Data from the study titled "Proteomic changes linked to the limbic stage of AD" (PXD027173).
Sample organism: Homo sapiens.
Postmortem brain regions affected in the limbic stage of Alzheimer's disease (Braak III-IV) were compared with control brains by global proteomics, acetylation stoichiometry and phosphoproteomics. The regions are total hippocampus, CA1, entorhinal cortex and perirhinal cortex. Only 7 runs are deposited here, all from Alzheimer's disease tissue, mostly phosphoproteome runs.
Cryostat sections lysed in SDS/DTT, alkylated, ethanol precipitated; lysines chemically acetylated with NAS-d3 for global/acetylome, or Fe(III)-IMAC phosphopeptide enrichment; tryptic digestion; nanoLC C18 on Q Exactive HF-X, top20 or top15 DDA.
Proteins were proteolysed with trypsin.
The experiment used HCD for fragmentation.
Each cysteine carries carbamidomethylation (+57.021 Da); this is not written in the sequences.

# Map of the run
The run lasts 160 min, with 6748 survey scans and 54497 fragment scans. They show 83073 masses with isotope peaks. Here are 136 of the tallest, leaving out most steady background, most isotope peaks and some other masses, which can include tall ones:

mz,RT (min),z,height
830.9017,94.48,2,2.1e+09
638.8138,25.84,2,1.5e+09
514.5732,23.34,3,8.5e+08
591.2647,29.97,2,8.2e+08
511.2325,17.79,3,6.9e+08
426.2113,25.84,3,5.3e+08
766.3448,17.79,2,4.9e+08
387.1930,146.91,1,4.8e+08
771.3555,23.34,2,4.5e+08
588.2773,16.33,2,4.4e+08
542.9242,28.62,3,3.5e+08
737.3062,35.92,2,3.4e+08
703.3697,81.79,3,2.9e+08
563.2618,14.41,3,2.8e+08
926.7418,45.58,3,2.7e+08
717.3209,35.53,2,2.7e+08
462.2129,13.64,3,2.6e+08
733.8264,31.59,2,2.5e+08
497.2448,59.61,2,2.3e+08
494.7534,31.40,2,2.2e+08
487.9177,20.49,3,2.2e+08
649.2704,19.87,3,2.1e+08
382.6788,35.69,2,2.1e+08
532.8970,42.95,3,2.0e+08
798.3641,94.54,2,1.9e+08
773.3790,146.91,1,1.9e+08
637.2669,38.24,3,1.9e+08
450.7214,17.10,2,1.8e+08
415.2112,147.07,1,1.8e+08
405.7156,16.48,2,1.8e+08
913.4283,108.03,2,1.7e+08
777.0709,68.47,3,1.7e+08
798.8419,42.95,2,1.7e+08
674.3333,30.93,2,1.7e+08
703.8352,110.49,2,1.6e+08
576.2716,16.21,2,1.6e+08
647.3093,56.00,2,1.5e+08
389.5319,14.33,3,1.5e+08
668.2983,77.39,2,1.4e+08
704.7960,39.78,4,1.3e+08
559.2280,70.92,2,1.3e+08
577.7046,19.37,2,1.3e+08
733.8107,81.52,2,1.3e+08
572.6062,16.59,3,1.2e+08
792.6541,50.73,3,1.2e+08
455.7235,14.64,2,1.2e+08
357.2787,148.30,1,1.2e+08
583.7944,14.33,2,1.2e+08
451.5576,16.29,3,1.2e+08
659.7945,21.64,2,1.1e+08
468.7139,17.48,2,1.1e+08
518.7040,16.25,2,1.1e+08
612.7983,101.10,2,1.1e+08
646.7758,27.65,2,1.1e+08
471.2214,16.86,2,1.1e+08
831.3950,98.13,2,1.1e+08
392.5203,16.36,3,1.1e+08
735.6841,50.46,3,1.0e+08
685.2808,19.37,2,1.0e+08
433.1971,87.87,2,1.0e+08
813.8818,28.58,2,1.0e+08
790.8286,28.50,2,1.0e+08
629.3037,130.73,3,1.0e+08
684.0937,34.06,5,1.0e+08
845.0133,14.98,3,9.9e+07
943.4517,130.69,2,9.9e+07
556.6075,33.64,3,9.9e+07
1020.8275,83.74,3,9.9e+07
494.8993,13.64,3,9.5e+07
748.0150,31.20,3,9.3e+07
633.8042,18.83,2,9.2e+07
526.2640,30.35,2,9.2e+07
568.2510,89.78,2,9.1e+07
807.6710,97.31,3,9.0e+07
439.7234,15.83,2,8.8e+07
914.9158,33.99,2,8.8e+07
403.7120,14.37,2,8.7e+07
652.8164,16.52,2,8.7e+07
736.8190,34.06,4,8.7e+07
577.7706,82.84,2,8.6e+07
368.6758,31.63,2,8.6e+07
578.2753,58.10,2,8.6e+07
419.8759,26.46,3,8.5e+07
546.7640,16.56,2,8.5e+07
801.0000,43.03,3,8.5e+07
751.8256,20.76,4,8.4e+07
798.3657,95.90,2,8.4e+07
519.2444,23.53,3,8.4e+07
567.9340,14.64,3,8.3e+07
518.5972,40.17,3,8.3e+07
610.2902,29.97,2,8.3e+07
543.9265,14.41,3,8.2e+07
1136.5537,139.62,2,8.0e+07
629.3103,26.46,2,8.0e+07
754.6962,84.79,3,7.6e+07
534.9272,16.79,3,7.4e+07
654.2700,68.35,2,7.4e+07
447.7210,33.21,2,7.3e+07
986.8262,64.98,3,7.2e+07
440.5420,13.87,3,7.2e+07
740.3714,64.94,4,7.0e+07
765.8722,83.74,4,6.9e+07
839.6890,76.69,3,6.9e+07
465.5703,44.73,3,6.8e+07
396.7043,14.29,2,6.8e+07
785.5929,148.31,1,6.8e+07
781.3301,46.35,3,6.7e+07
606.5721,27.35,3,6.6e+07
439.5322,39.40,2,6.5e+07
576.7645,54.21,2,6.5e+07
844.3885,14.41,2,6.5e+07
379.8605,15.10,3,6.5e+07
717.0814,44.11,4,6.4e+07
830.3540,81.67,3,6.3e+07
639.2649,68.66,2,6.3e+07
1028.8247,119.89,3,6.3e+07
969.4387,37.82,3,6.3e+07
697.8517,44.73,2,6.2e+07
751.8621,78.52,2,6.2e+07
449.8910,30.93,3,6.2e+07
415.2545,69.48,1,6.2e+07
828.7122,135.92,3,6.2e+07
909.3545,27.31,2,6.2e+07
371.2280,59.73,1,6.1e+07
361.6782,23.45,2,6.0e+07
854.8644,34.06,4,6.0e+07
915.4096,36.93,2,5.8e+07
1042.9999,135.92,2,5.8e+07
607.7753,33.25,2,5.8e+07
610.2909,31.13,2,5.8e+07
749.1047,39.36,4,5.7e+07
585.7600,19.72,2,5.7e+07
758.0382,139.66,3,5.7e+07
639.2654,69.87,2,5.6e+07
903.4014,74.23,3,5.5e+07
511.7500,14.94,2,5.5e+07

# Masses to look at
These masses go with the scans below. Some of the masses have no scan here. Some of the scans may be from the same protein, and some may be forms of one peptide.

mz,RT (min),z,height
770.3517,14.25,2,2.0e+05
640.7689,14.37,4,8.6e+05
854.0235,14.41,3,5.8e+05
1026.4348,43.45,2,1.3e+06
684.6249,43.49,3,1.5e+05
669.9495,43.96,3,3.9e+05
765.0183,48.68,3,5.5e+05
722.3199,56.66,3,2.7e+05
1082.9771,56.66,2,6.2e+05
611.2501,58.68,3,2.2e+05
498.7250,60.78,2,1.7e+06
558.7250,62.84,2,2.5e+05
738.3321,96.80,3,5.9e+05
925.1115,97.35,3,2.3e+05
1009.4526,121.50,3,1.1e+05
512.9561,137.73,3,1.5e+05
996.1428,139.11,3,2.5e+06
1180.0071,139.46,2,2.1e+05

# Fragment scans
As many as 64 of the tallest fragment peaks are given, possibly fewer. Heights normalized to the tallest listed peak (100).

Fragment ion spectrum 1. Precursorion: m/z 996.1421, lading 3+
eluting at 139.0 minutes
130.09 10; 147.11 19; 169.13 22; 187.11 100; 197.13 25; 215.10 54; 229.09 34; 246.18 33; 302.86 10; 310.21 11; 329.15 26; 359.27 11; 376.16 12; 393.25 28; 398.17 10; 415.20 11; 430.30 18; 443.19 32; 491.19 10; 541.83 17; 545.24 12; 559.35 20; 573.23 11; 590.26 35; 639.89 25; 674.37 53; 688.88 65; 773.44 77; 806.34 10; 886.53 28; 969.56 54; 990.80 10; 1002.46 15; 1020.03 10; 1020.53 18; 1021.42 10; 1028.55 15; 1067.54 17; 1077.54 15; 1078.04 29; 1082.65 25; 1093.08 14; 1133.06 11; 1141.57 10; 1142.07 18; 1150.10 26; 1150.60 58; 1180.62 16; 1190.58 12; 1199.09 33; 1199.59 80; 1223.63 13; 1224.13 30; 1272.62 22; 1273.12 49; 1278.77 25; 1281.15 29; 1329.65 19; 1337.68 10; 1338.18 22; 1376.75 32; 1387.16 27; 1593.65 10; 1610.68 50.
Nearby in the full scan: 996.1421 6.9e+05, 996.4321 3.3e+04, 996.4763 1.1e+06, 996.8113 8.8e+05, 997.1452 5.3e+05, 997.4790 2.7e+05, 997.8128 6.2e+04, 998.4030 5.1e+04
Proposed peptides:
1. DVNNFDQDFTREEPVLT[+79.9663]LVDEAIVK [99%]
Protein: Protein kinase C epsilon type (PRKCE, Q02156)
Interpreted peaks: 147.11 [y1+]; 246.18 [y2+]; 359.27 [y3+]; 430.30 [y4+]; 559.35 [y5+]; 674.37 [y6+]; 773.44 [y7+]; 886.53 [y8+]; 1067.54 [y9+]; 1180.62 [y10+]; 1376.75 [y12+]; 688.88 [y12++]; 1020.03 [y17++]; 1077.54 [y18++]; 1141.57 [y19++]; 1199.09 [y20++]; 1272.62 [y21++]; 1329.65 [y22++]; 215.10 [b2+]; 329.15 [b3+]; 443.19 [b4+]; 590.26 [b5+]; 1610.68 [b13+]; 130.09 [y1-NH3+]; 969.56 [y9-H3PO4+]; 1082.65 [y10-H3PO4+]; 541.83 [y10-H3PO4++]; 1278.77 [y12-H3PO4+]; 639.89 [y12-H3PO4++]; 1028.55 [y18-H3PO4++]; 1133.06 [y19-NH3++]; 1150.10 [y20-H3PO4++]; 1190.58 [y20-NH3++]; 1223.63 [y21-H3PO4++]; 1337.68 [y23-H3PO4++]; 573.23 [b5-NH3+]; 1593.65 [b13-NH3+]; 187.11 [a2+]; 415.20 [a4+]; 169.13 [internal PV-CO]; 197.13 [internal PV]; 229.09 [internal NN]; 310.21 [internal PVL]; 376.16 [internal NNF]; 491.19 [internal NNFD]; 1020.53 [y17++ isotope]; 1078.04 [y18++ isotope]; 1142.07 [y19++ isotope]; 1150.60 [y20-H3PO4++ isotope]; 1199.59 [y20++ isotope]; 1224.13 [y21-H3PO4++ isotope]; 1273.12 [y21++ isotope]; 1338.18 [y23-H3PO4++ isotope]

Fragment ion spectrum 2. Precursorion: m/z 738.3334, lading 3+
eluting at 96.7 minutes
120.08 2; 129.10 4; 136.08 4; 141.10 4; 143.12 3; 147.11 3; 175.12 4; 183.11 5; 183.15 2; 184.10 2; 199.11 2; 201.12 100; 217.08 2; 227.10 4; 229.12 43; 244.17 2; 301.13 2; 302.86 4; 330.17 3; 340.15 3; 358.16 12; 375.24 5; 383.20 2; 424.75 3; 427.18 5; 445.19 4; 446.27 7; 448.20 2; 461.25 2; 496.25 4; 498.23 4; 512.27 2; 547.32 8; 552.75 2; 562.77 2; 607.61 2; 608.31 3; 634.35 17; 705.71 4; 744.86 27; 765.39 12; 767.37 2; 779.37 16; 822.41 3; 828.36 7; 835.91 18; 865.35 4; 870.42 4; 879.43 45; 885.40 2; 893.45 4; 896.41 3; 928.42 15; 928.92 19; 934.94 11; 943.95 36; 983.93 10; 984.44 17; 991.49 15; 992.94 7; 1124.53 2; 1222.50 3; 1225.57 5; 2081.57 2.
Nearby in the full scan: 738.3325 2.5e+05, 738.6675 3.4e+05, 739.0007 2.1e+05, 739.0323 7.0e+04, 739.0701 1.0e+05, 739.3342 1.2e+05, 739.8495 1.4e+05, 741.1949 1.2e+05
Proposed peptides:
1. DLESLS[+79.9663]PREDPEMSTALSR [99%]
Protein: Protein FAM131B (FAM131B, Q86XD5)
Interpreted peaks: 175.12 [y1+]; 375.24 [y3+]; 446.27 [y4+]; 547.32 [y5+]; 634.35 [y6+]; 765.39 [y7+]; 383.20 [y7++]; 991.49 [y9+]; 496.25 [y9++]; 744.86 [y13++]; 828.36 [y14++]; 928.42 [y16++]; 992.94 [y17++]; 229.12 [b2+]; 358.16 [b3+]; 445.19 [b4+]; 1222.50 [b10+]; 779.37 [y14-H3PO4++]; 835.91 [y15-H3PO4++]; 879.43 [y16-H3PO4++]; 943.95 [y17-H3PO4++]; 983.93 [y17-H2O++]; 340.15 [b3-H2O+]; 427.18 [b4-H2O+]; 1124.53 [b10-H3PO4+]; 562.77 [b10-H3PO4++]; 201.12 [a2+]; 330.17 [a3+]; 199.11 [internal PE-CO]; 217.08 [internal ES]; 227.10 [internal PE]; 498.23 [internal PRED]; 928.92 [y16++ isotope]; 984.44 [y17-H2O++ isotope]

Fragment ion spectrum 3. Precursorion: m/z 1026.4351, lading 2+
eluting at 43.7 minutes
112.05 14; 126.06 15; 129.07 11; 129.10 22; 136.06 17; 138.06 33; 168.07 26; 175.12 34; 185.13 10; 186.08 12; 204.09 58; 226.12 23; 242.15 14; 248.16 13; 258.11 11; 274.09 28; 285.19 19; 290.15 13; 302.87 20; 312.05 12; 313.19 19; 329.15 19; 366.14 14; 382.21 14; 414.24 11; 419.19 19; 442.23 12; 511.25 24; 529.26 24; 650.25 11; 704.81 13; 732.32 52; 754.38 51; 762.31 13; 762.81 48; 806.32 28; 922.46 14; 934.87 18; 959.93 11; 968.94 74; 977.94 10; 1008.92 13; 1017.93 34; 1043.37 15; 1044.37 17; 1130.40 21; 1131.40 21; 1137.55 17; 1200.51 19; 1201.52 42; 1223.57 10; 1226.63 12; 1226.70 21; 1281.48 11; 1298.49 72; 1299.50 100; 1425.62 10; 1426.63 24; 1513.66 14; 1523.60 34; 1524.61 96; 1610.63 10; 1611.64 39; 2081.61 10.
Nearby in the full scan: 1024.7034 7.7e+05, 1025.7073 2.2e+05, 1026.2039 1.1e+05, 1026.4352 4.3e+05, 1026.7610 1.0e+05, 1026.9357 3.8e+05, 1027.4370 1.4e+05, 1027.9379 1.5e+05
Proposed peptides:
1. IAGAESPQPASGSS[+79.9663]PSEEDR [85%]
2. IAGAESPQPASGS[+79.9663]SPSEEDR [10%]
These differ only in where the modification sits.
Protein: Protein kinase C epsilon type (PRKCE, Q02156)
Interpreted peaks, assuming the first: 175.12 [y1+]; 290.15 [y2+]; 419.19 [y3+]; 732.32 [y6+]; 1043.37 [y9+]; 1130.40 [y10+]; 1298.49 [y12+]; 1523.60 [y14+]; 762.31 [y14++]; 1610.63 [y15+]; 185.13 [b2+]; 242.15 [b3+]; 313.19 [b4+]; 442.23 [b5+]; 529.26 [b6+]; 754.38 [b8+]; 922.46 [b10+]; 1200.51 [y12-H3PO4+]; 1425.62 [y14-H3PO4+]; 511.25 [b6-H2O+]; 285.19 [a4+]; 414.24 [a5+]; 1017.93 [precursor-NH3++]; 258.11 [internal GAE]; 329.15 [internal AGAE]; 1044.37 [y9+ isotope]; 1131.40 [y10+ isotope]; 1299.50 [y12+ isotope]

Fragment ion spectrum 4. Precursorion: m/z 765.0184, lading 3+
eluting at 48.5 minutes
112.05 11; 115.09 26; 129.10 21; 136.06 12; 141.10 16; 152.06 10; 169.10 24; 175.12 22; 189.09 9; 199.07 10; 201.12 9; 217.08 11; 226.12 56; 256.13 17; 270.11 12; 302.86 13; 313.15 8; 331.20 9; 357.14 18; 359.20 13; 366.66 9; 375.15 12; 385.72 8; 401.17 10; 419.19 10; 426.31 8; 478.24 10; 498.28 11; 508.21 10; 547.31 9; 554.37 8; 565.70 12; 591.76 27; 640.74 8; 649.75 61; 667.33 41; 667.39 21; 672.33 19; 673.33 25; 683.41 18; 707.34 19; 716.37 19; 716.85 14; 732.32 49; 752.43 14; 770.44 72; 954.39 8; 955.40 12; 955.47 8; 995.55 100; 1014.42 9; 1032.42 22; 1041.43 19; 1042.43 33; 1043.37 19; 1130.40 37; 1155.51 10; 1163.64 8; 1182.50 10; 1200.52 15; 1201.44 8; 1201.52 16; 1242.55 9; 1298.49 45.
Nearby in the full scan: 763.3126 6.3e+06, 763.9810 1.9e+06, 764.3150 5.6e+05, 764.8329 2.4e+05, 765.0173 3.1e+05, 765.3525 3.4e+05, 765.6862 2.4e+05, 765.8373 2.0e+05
Against scan 3, the neutral mass is about 241.18 Da heavier. The peaks in common include that scan's y1+, y3+, y6+, y9+, y10+ and y12+. Shifted by that mass: scan 3's b2+ to 426.31 (b4+ here), b4+ to 554.37 (b6+ here), b5+ to 683.41 (b7+ here), b6+ to 770.44 (b8+ here), b8+ to 995.55 (b10+ here).
Proposed peptides:
1. KLIAGAESPQPASGSS[+79.9663]PSEEDR [90%]
2. KLIAGAESPQPASGS[+79.9663]SPSEEDR [5%]
These differ only in where the modification sits.
Protein: Protein kinase C epsilon type (PRKCE, Q02156)
Interpreted peaks, assuming the first: 175.12 [y1+]; 419.19 [y3+]; 732.32 [y6+]; 366.66 [y6++]; 1043.37 [y9+]; 1130.40 [y10+]; 565.70 [y10++]; 1201.44 [y11+]; 1298.49 [y12+]; 649.75 [y12++]; 426.31 [b4+]; 554.37 [b6+]; 683.41 [b7+]; 770.44 [b8+]; 385.72 [b8++]; 995.55 [b10+]; 498.28 [b10++]; 1163.64 [b12+]; 1032.42 [y10-H3PO4+]; 1200.52 [y12-H3PO4+]; 640.74 [y12-H2O++]; 752.43 [b8-H2O+]; 141.10 [internal PA-CO]; 169.10 [internal PA]; 189.09 [internal ES-CO]; 199.07 [internal ES-H2O]; 217.08 [internal ES]; 226.12 [internal PQ]; 256.13 [internal PAS]; 313.15 [internal SPQ]; 1201.52 [y12-H3PO4+ isotope]

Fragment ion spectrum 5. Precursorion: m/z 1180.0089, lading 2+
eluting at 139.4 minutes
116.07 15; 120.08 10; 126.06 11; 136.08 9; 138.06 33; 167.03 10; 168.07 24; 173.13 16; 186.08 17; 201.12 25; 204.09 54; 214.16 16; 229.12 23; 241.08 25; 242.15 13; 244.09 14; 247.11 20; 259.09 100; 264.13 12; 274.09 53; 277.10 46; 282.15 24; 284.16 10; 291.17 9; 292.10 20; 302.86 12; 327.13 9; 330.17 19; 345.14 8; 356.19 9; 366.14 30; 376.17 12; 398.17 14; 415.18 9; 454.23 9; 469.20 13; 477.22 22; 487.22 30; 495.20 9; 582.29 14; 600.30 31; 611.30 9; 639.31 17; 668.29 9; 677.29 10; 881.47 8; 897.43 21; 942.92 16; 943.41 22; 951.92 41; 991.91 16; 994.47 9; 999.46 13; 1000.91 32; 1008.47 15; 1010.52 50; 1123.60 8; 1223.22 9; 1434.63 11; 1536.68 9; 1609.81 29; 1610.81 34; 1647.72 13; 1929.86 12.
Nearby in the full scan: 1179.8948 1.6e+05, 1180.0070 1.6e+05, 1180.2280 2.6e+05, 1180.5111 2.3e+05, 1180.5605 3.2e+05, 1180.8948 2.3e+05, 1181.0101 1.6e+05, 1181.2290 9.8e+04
Proposed peptides:
1. QINQEEFKGFS[+79.9663]YFGEDLMP [45%]
2. QINQEEFKGFSY[+79.9663]FGEDLMP [5%]
3. anything else [50%]
These differ only in where the modification sits.
Protein: Protein kinase C epsilon type (PRKCE, Q02156), if the peptide is right
Interpreted peaks, assuming the first: 116.07 [y1+]; 247.11 [y2+]; 242.15 [b2+]; 356.19 [b3+]; 611.30 [b10++]; 991.91 [b16-NH3++]; 214.16 [a2+]; 120.08 [Imm-F]; 136.08 [Imm-Y]

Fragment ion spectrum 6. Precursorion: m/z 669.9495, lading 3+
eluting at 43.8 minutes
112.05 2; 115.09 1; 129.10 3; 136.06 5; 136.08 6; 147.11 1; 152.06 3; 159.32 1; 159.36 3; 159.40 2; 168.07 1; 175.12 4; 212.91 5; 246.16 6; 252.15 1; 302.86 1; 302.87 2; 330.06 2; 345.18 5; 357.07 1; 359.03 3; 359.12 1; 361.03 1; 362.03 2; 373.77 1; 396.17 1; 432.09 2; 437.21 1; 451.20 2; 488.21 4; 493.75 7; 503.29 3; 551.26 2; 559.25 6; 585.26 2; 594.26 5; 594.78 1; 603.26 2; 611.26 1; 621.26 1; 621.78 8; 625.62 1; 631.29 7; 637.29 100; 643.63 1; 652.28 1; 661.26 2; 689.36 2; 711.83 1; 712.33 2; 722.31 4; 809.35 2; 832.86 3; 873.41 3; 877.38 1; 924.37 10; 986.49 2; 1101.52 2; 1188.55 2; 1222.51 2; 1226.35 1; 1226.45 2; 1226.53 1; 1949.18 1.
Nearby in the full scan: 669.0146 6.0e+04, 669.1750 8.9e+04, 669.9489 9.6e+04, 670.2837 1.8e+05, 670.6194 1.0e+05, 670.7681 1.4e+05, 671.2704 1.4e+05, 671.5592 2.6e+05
Proposed peptides:
1. RDTDAYSDLS[+79.9663]DGEKEAR [99%]
Protein: Protein FAM131B (FAM131B, Q86XD5)
Interpreted peaks: 175.12 [y1+]; 246.16 [y2+]; 503.29 [y4+]; 252.15 [y4++]; 689.36 [y6+]; 345.18 [y6++]; 488.21 [b4+]; 559.25 [b5+]; 722.31 [b6+]; 809.35 [b7+]; 924.37 [b8+]; 873.41 [y8-H3PO4+]; 437.21 [y8-H3PO4++]; 986.49 [y9-H3PO4+]; 493.75 [y9-H3PO4++]; 1101.52 [y10-H3PO4+]; 551.26 [y10-H3PO4++]; 1188.55 [y11-H3PO4+]; 594.78 [y11-H3PO4++]; 711.83 [y13-H3PO4++]; 877.38 [y16-H3PO4++]; 396.17 [b7-H2O++]; 611.26 [b11-H3PO4++]; 832.86 [b15-H3PO4++]; 637.29 [precursor-H3PO4+++]; 136.08 [Imm-Y]; 712.33 [y13-H3PO4++ isotope]

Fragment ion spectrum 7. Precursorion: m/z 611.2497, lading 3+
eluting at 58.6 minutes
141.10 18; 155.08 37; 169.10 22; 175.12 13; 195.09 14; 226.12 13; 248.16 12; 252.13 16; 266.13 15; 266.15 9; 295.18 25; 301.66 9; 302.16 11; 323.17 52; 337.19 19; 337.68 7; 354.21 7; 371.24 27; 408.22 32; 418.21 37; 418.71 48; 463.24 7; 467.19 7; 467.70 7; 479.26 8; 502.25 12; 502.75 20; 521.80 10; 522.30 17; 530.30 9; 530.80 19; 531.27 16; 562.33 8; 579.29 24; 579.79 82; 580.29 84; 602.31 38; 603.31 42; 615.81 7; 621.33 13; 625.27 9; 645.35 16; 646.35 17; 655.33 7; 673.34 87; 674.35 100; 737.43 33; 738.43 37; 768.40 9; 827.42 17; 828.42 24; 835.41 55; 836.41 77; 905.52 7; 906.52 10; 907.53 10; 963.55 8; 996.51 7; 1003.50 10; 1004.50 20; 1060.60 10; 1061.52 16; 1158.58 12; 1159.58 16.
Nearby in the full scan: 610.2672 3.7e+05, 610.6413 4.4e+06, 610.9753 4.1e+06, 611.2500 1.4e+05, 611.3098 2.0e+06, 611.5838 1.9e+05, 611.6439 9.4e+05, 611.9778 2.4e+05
Proposed peptides:
1. S[+79.9663]QHSSGNGNDFEMITK [30%]
2. SQHS[+79.9663]SGNGNDFEMITK [15%]
3. SQHSS[+79.9663]GNGNDFEMITK [10%]
4. anything else [45%]
These differ only in where the modification sits.
Protein: Translocation protein SEC62 (SEC62, Q99442), if the peptide is right
Interpreted peaks, assuming the first: 248.16 [y2+]; 621.33 [y5+]; 768.40 [y6+]; 603.31 [y5-H2O+]; 302.16 [y5-H2O++]

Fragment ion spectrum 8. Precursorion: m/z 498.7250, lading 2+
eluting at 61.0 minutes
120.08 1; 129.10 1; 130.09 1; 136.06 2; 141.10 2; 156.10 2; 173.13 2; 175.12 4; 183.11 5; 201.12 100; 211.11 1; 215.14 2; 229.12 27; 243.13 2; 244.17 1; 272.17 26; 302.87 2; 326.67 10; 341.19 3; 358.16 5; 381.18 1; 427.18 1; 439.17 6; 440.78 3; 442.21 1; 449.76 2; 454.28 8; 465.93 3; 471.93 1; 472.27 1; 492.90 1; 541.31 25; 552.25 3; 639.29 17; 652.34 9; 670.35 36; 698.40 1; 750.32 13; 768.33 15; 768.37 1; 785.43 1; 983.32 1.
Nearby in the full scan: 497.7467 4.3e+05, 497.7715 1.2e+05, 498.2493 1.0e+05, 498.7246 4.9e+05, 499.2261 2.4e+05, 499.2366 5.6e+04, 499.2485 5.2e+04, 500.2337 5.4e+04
Compared with scan 2, the neutral mass is about 1216.54 Da lighter. Shared peaks include scan 2's b2+, b3+ and y1+.
Proposed peptides:
1. DLESLS[+79.9663]PR [99%]
Protein: Protein FAM131B (FAM131B, Q86XD5)
Interpreted peaks: 175.12 [y1+]; 272.17 [y2+]; 439.17 [y3+]; 552.25 [y4+]; 639.29 [y5+]; 768.33 [y6+]; 229.12 [b2+]; 358.16 [b3+]; 341.19 [y3-H3PO4+]; 454.28 [y4-H3PO4+]; 541.31 [y5-H3PO4+]; 670.35 [y6-H3PO4+]; 750.32 [y6-H2O+]; 211.11 [b2-H2O+]; 427.18 [b4-H2O+]; 201.12 [a2+]; 215.14 [internal LE-CO]; 243.13 [internal LE]

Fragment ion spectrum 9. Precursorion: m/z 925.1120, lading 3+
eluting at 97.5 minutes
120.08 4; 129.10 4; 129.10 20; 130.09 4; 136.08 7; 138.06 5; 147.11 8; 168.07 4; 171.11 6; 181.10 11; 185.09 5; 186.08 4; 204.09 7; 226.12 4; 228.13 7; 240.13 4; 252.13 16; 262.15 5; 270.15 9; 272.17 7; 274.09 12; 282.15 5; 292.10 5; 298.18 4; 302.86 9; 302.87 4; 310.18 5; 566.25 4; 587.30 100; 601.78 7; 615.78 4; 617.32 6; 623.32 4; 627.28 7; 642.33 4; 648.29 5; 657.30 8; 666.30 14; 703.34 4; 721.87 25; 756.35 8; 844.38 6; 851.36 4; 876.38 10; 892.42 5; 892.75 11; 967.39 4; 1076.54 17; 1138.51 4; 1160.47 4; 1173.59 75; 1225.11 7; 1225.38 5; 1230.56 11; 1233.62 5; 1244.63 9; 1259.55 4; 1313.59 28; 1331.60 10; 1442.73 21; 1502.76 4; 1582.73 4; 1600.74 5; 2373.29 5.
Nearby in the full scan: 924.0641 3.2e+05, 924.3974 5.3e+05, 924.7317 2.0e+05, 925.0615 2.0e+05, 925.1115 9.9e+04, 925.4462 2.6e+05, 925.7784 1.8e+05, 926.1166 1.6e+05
Proposed peptides:
1. SPLLS[+79.9663]ASHSGNVTPTAPPYLQESSPR [30%]
2. SPLLSAS[+79.9663]HSGNVTPTAPPYLQESSPR [30%]
3. SPLLSASHS[+79.9663]GNVTPTAPPYLQESSPR [30%]
These differ only in where the modification sits.
Protein: Type 2 phosphatidylinositol 4,5-bisphosphate 4-phosphatase (PIP4P2, Q8N4L2)
Interpreted peaks, assuming the first: 272.17 [y2+]; 703.34 [y6+]; 1076.54 [y9+]; 1173.59 [y10+]; 587.30 [y10++]; 1244.63 [y11+]; 1442.73 [y13+]; 721.87 [y13++]; 185.09 [b2+]; 298.18 [b3+]; 566.25 [b11++]; 1230.56 [b12+]; 615.78 [b12++]; 1331.60 [b13+]; 666.30 [b13++]; 1600.74 [b16+]; 1233.62 [b13-H3PO4+]; 1313.59 [b13-H2O+]; 617.32 [b13-H3PO4++]; 657.30 [b13-H2O++]; 756.35 [b15-H2O++]; 1502.76 [b16-H3PO4+]; 1582.73 [b16-H2O+]; 252.13 [internal PTA-H2O]; 270.15 [internal PTA]; 136.08 [Imm-Y]

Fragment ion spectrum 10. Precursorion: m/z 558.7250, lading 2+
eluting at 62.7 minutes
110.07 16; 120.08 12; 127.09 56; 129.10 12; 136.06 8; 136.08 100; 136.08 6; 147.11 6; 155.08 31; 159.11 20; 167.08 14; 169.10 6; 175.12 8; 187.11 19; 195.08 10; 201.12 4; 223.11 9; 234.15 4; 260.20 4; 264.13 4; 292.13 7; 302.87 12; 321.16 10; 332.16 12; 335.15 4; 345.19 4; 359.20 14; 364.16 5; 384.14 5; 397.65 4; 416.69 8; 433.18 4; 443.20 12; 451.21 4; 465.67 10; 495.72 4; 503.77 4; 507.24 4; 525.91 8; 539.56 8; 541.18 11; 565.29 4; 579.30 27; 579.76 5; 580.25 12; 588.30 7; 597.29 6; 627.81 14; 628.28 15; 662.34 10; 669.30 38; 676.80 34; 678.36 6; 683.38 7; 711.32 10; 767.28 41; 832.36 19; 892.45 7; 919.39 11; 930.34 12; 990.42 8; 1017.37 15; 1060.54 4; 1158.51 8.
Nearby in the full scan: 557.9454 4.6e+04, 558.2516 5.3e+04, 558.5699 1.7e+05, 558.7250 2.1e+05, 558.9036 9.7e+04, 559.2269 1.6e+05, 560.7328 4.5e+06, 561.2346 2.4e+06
Proposed peptides:
1. VSYPEHS[+79.9663]FA [99%]
Protein: Type 2 phosphatidylinositol 4,5-bisphosphate 4-phosphatase (PIP4P2, Q8N4L2)
Interpreted peaks: 541.18 [y4+]; 767.28 [y6+]; 384.14 [y6++]; 930.34 [y7+]; 465.67 [y7++]; 1017.37 [y8+]; 187.11 [b2+]; 443.20 [y4-H3PO4+]; 669.30 [y6-H3PO4+]; 335.15 [y6-H3PO4++]; 832.36 [y7-H3PO4+]; 416.69 [y7-H3PO4++]; 919.39 [y8-H3PO4+]; 169.10 [b2-H2O+]; 332.16 [b3-H2O+]; 159.11 [a2+]; 364.16 [internal PEH]; 110.07 [Imm-H]; 120.08 [Imm-F]; 136.08 [Imm-Y]

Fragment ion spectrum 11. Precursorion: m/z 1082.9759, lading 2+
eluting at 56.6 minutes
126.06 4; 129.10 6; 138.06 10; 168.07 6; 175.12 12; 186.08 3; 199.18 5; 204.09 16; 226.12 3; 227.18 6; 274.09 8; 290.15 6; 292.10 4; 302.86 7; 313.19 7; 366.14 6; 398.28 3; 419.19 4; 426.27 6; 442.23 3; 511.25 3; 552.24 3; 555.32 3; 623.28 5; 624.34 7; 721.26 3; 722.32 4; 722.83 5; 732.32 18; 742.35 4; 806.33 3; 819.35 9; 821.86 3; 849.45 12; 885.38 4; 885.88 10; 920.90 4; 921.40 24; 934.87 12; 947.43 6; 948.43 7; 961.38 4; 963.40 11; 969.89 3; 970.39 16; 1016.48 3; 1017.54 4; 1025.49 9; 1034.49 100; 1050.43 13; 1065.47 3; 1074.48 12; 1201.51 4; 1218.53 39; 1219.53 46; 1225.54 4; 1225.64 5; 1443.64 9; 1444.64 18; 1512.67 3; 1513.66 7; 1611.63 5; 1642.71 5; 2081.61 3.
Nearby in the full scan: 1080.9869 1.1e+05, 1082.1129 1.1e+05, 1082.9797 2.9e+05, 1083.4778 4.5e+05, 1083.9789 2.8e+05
Relative to scan 3, this peptide measures about 113.08 Da heavier. Shared peaks include that scan's y1+, y2+, y3+ and y6+. Shifted by that mass: scan 3's b4+ to 426.27 (b5+ here), b5+ to 555.32 (b6+ here).
Proposed peptides:
1. LIAGAES[+79.9663]PQPASGSSPSEEDR [99%]
Protein: Protein kinase C epsilon type (PRKCE, Q02156)
Interpreted peaks: 175.12 [y1+]; 290.15 [y2+]; 419.19 [y3+]; 732.32 [y6+]; 963.40 [y9+]; 1050.43 [y10+]; 1218.53 [y12+]; 1443.64 [y14+]; 969.89 [y19++]; 227.18 [b2+]; 426.27 [b5+]; 555.32 [b6+]; 722.32 [b7+]; 947.43 [b9+]; 885.38 [y18-H3PO4++]; 920.90 [y19-H3PO4++]; 961.38 [y19-NH3++]; 624.34 [b7-H3PO4+]; 849.45 [b9-H3PO4+]; 1017.54 [b11-H3PO4+]; 1512.67 [b16-H2O+]; 1513.66 [b16-NH3+]; 199.18 [a2+]; 398.28 [a5+]; 313.19 [internal IAGA]; 948.43 [b9+ isotope]; 1219.53 [y12+ isotope]

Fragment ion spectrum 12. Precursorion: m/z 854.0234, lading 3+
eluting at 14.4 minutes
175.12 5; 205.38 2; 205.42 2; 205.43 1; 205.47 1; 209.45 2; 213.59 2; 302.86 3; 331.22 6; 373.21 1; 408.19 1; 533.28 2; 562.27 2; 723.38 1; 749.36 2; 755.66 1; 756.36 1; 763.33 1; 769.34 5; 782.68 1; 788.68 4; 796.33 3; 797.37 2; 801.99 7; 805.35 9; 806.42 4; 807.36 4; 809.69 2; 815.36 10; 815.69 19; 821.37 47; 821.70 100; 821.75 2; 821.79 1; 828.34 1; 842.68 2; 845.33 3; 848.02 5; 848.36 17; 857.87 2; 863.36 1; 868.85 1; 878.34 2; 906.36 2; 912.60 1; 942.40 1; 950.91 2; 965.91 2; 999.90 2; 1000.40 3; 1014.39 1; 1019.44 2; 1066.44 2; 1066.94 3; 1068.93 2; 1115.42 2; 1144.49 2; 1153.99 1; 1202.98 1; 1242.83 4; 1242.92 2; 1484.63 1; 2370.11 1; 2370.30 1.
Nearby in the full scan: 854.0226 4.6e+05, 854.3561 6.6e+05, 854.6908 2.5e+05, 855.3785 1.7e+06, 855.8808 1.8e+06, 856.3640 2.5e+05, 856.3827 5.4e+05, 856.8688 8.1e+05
Proposed peptides:
1. VGPGNHGTEGS[+79.9663]GGERHSDTDSDRR [50%]
2. VGPGNHGTEGSGGERHS[+79.9663]DTDSDRR [35%]
These differ only in where the modification sits.
Protein: Translocation protein SEC62 (SEC62, Q99442)
Interpreted peaks, assuming the first: 175.12 [y1+]; 331.22 [y2+]; 533.28 [y4+]; 749.36 [y6+]; 999.90 [y18++]; 801.99 [y22+++]; 562.27 [b6+]; 906.36 [b18++]; 1014.39 [b20++]; 1115.42 [b22++]; 807.36 [y15-H3PO4++]; 950.91 [y18-H3PO4++]; 1019.44 [y19-H3PO4++]; 408.19 [b5-NH3+]; 796.33 [b16-H2O++]; 1066.44 [b22-H3PO4++]; 1144.49 [b23-H3PO4++]; 821.37 [precursor-H3PO4+++]; 848.02 [precursor-H2O+++]; 848.36 [precursor-NH3+++]; 821.70 [precursor-H3PO4+++ isotope]; 1000.40 [y18++ isotope]; 1066.94 [b22-H3PO4++ isotope]

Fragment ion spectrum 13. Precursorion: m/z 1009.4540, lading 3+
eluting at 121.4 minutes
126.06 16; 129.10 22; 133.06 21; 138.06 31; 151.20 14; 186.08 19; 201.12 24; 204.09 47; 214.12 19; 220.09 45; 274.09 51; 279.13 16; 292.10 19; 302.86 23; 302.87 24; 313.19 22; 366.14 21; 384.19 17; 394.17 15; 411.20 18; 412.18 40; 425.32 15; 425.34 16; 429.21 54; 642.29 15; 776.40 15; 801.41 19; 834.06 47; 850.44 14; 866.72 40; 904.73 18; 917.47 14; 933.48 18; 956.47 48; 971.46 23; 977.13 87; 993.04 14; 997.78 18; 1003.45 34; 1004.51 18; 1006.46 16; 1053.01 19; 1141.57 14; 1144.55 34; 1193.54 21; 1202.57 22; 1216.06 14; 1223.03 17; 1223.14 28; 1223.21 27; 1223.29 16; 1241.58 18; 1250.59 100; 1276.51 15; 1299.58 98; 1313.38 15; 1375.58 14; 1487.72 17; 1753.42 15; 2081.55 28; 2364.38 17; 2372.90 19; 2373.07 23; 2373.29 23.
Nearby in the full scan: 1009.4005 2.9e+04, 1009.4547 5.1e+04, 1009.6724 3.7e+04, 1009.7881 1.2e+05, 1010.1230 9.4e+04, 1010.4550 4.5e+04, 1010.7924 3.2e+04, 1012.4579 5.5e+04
Proposed peptides: no peptide assigned

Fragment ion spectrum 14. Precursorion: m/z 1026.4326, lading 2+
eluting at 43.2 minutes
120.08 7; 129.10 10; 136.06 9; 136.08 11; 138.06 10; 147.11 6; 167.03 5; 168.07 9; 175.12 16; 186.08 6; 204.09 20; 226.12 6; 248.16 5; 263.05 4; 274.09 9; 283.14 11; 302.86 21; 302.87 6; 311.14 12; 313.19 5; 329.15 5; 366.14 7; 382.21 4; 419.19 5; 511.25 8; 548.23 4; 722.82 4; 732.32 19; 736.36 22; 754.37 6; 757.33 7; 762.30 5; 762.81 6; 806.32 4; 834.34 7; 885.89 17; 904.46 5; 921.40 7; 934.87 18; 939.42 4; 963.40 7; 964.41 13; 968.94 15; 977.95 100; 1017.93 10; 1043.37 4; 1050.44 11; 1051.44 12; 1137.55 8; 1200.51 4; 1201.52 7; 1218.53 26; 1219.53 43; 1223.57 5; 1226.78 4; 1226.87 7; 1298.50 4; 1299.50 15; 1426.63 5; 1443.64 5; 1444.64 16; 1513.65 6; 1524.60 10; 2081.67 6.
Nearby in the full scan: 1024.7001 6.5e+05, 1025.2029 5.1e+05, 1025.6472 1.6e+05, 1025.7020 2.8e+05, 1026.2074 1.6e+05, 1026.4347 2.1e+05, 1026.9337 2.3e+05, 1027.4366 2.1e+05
The same precursor as scan 3. A modification may sit on another residue here, which would move the fragments between the two sites. Recurring here: that scan's b4+, y1+, y3+ and y6+.
Proposed peptides:
1. IAGAES[+79.9663]PQPASGSSPSEEDR [90%]
Protein: Protein kinase C epsilon type (PRKCE, Q02156)
Interpreted peaks: 175.12 [y1+]; 419.19 [y3+]; 548.23 [y4+]; 732.32 [y6+]; 963.40 [y9+]; 1050.44 [y10+]; 1218.53 [y12+]; 1443.64 [y14+]; 313.19 [b4+]; 834.34 [b8+]; 1200.51 [y12-H2O+]; 511.25 [b6-H3PO4+]; 736.36 [b8-H3PO4+]; 904.46 [b10-H3PO4+]; 329.15 [internal AGAE]; 1051.44 [y10+ isotope]

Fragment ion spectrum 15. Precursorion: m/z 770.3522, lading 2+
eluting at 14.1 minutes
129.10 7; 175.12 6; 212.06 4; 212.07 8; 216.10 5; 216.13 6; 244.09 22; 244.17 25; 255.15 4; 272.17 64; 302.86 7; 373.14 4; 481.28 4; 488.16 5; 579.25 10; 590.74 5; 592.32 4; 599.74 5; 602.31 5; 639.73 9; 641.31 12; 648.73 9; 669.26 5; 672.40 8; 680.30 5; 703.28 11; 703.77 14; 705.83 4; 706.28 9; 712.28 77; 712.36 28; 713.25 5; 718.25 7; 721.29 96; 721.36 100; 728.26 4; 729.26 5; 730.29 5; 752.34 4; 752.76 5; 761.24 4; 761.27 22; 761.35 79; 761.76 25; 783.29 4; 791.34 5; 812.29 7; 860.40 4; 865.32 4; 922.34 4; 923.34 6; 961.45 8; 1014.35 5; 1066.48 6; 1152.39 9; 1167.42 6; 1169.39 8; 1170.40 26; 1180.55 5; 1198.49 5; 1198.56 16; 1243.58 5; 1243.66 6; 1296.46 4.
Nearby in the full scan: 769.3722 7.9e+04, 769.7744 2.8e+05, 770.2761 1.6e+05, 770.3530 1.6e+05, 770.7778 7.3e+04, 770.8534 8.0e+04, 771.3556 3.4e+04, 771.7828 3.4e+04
Proposed peptides:
1. EESKKEETPGT[+79.9663]PK [99%]
Protein: Translocation protein SEC62 (SEC62, Q99442)
Interpreted peaks: 244.17 [y2+]; 579.25 [y5+]; 680.30 [y6+]; 1066.48 [y9+]; 641.31 [y11++]; 705.83 [y12++]; 602.31 [b5+]; 860.40 [b7+]; 961.45 [b8+]; 129.10 [y1-H2O+]; 481.28 [y5-H3PO4+]; 791.34 [y7-H2O+]; 592.32 [y11-H3PO4++]; 1198.56 [b11-H3PO4+]; 721.36 [precursor-H3PO4++]; 761.35 [precursor-H2O++]

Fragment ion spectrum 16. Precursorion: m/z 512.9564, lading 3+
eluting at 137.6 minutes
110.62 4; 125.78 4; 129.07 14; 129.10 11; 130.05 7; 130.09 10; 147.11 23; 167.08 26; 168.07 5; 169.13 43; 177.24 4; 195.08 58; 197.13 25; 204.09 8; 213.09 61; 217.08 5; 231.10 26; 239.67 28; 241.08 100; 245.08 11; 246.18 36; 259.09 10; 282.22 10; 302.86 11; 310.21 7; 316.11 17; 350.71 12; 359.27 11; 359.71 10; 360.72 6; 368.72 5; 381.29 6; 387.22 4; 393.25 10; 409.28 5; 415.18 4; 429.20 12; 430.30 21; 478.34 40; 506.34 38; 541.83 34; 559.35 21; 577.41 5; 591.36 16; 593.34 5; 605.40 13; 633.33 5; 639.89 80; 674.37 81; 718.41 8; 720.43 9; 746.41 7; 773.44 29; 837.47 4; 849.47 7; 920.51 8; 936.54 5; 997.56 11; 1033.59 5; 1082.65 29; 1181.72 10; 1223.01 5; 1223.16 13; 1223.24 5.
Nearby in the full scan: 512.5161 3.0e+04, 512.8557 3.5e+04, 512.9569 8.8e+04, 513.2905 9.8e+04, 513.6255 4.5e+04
Against scan 1, this peptide measures about 1449.56 Da lighter. Recurring here: scan 1's y1+, y2+, y3+, y4+, y5+, y6+ and y7+.
Proposed peptides:
1. EEPVLT[-18.0106]LVDEAIVK [90%]
Protein: Protein kinase C epsilon type (PRKCE, Q02156)
Interpreted peaks: 147.11 [y1+]; 246.18 [y2+]; 359.27 [y3+]; 430.30 [y4+]; 559.35 [y5+]; 674.37 [y6+]; 773.44 [y7+]; 387.22 [y7++]; 1082.65 [y10+]; 541.83 [y10++]; 1181.72 [y11+]; 591.36 [y11++]; 639.89 [y12++]; 259.09 [b2+]; 129.10 [y1-H2O+]; 130.09 [y1-NH3+]; 241.08 [b2-H2O+]; 633.33 [b6-H2O+]; 746.41 [b7-H2O+]; 231.10 [a2+]; 169.13 [internal PV-CO]; 197.13 [internal PV]; 217.08 [internal DE-CO]; 245.08 [internal DE]; 310.21 [internal PVL]; 316.11 [internal DEA]; 393.25 [internal PVLT[-18.0106]]; 409.28 [internal VLT[-18.0106]L]; 415.18 [internal VDEA]; 429.20 [internal DEAI]; 506.34 [internal PVLT[-18.0106]L]; 605.40 [internal PVLT[-18.0106]LV]

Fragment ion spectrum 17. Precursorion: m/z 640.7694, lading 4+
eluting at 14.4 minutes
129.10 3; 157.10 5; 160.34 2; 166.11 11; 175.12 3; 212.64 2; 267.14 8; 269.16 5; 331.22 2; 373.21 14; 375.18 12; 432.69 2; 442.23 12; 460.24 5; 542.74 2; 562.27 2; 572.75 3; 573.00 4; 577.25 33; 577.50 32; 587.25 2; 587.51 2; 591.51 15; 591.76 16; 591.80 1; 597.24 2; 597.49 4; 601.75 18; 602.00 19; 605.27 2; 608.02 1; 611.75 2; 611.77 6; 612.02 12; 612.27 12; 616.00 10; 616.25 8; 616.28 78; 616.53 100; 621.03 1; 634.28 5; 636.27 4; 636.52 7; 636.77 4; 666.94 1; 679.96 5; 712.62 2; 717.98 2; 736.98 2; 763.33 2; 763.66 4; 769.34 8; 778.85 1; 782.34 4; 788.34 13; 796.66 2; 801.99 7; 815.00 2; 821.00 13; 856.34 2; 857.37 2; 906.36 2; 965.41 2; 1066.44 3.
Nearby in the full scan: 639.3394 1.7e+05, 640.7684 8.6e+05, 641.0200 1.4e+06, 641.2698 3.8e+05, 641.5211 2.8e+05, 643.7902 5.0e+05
Proposed peptides:
1. VGPGNHGTEGS[+79.9663]GGERHSDTDSDRR [60%]
2. VGPGNHGTEGSGGERHS[+79.9663]DTDSDRR [30%]
These differ only in where the modification sits.
Protein: Translocation protein SEC62 (SEC62, Q99442)
Interpreted peaks, assuming the first: 175.12 [y1+]; 331.22 [y2+]; 166.11 [y2++]; 267.14 [y4++]; 375.18 [y6++]; 432.69 [y7++]; 856.34 [y15++]; 666.94 [y18+++]; 712.62 [y19+++]; 801.99 [y22+++]; 601.75 [y22++++]; 821.00 [y23+++]; 616.00 [y23++++]; 157.10 [b2+]; 562.27 [b6+]; 906.36 [b18++]; 778.85 [y14-H3PO4++]; 857.37 [b18-H3PO4++]; 965.41 [b20-H3PO4++]; 1066.44 [b22-H3PO4++]; 129.10 [a2+]; 616.28 [precursor-H3PO4++++]; 636.27 [precursor-H2O++++]; 636.52 [precursor-NH3++++]; 602.00 [y22++++ isotope]; 616.25 [y23++++ isotope]; 616.53 [precursor-H3PO4++++ isotope]; 636.77 [precursor-NH3++++ isotope]

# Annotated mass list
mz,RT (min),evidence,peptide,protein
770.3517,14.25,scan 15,EESKKEETPGT[+79.9663]PK,SEC62
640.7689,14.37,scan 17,VGPGNHGTEGS[+79.9663]GGERHSDTDSDRR (site uncertain),SEC62
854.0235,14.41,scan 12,VGPGNHGTEGS[+79.9663]GGERHSDTDSDRR (site uncertain),SEC62
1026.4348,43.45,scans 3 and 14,IAGAES[+79.9663]PQPASGSSPSEEDR,PRKCE
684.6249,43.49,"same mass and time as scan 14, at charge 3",IAGAES[+79.9663]PQPASGSSPSEEDR,PRKCE
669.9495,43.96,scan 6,RDTDAYSDLS[+79.9663]DGEKEAR,FAM131B
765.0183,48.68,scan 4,KLIAGAESPQPASGSS[+79.9663]PSEEDR (site uncertain),PRKCE
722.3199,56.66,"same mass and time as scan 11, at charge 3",LIAGAES[+79.9663]PQPASGSSPSEEDR,PRKCE
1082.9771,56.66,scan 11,LIAGAES[+79.9663]PQPASGSSPSEEDR,PRKCE
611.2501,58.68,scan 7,S[+79.9663]QHSSGNGNDFEMITK (only a guess),"SEC62, if the peptide is right"
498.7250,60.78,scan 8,DLESLS[+79.9663]PR,FAM131B
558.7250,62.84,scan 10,VSYPEHS[+79.9663]FA,PIP4P2
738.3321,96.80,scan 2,DLESLS[+79.9663]PREDPEMSTALSR,FAM131B
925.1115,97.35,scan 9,SPLLS[+79.9663]ASHSGNVTPTAPPYLQESSPR (site uncertain),PIP4P2
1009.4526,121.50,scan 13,unassigned,-
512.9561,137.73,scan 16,EEPVLT[-18.0106]LVDEAIVK,PRKCE
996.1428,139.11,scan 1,DVNNFDQDFTREEPVLT[+79.9663]LVDEAIVK,PRKCE
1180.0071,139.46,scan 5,QINQEEFKGFS[+79.9663]YFGEDLMP (only a guess),"PRKCE, if the peptide is right"

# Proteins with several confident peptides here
- Scans 1, 3, 4, 11, 14 and 16: 5 peptides of Protein kinase C epsilon type (PRKCE, Q02156). These scans cover residues 322-343 and 694-718 of its 737 residues. Scan 5 may belong here too.
- Scans 2, 6 and 8: 3 peptides of Protein FAM131B (FAM131B, Q86XD5). These scans cover residues 108-124 and 292-310 of its 332 residues.
- Scans 9 and 10: 2 peptides of Type 2 phosphatidylinositol 4,5-bisphosphate 4-phosphatase (PIP4P2, Q8N4L2). These scans cover residues 10-35 and 249-257 of its 257 residues.
- Scans 12, 15 and 17: 2 peptides of Translocation protein SEC62 (SEC62, Q99442). These scans cover residues 148-160 and 325-348 of its 399 residues. Scan 7 may belong here too.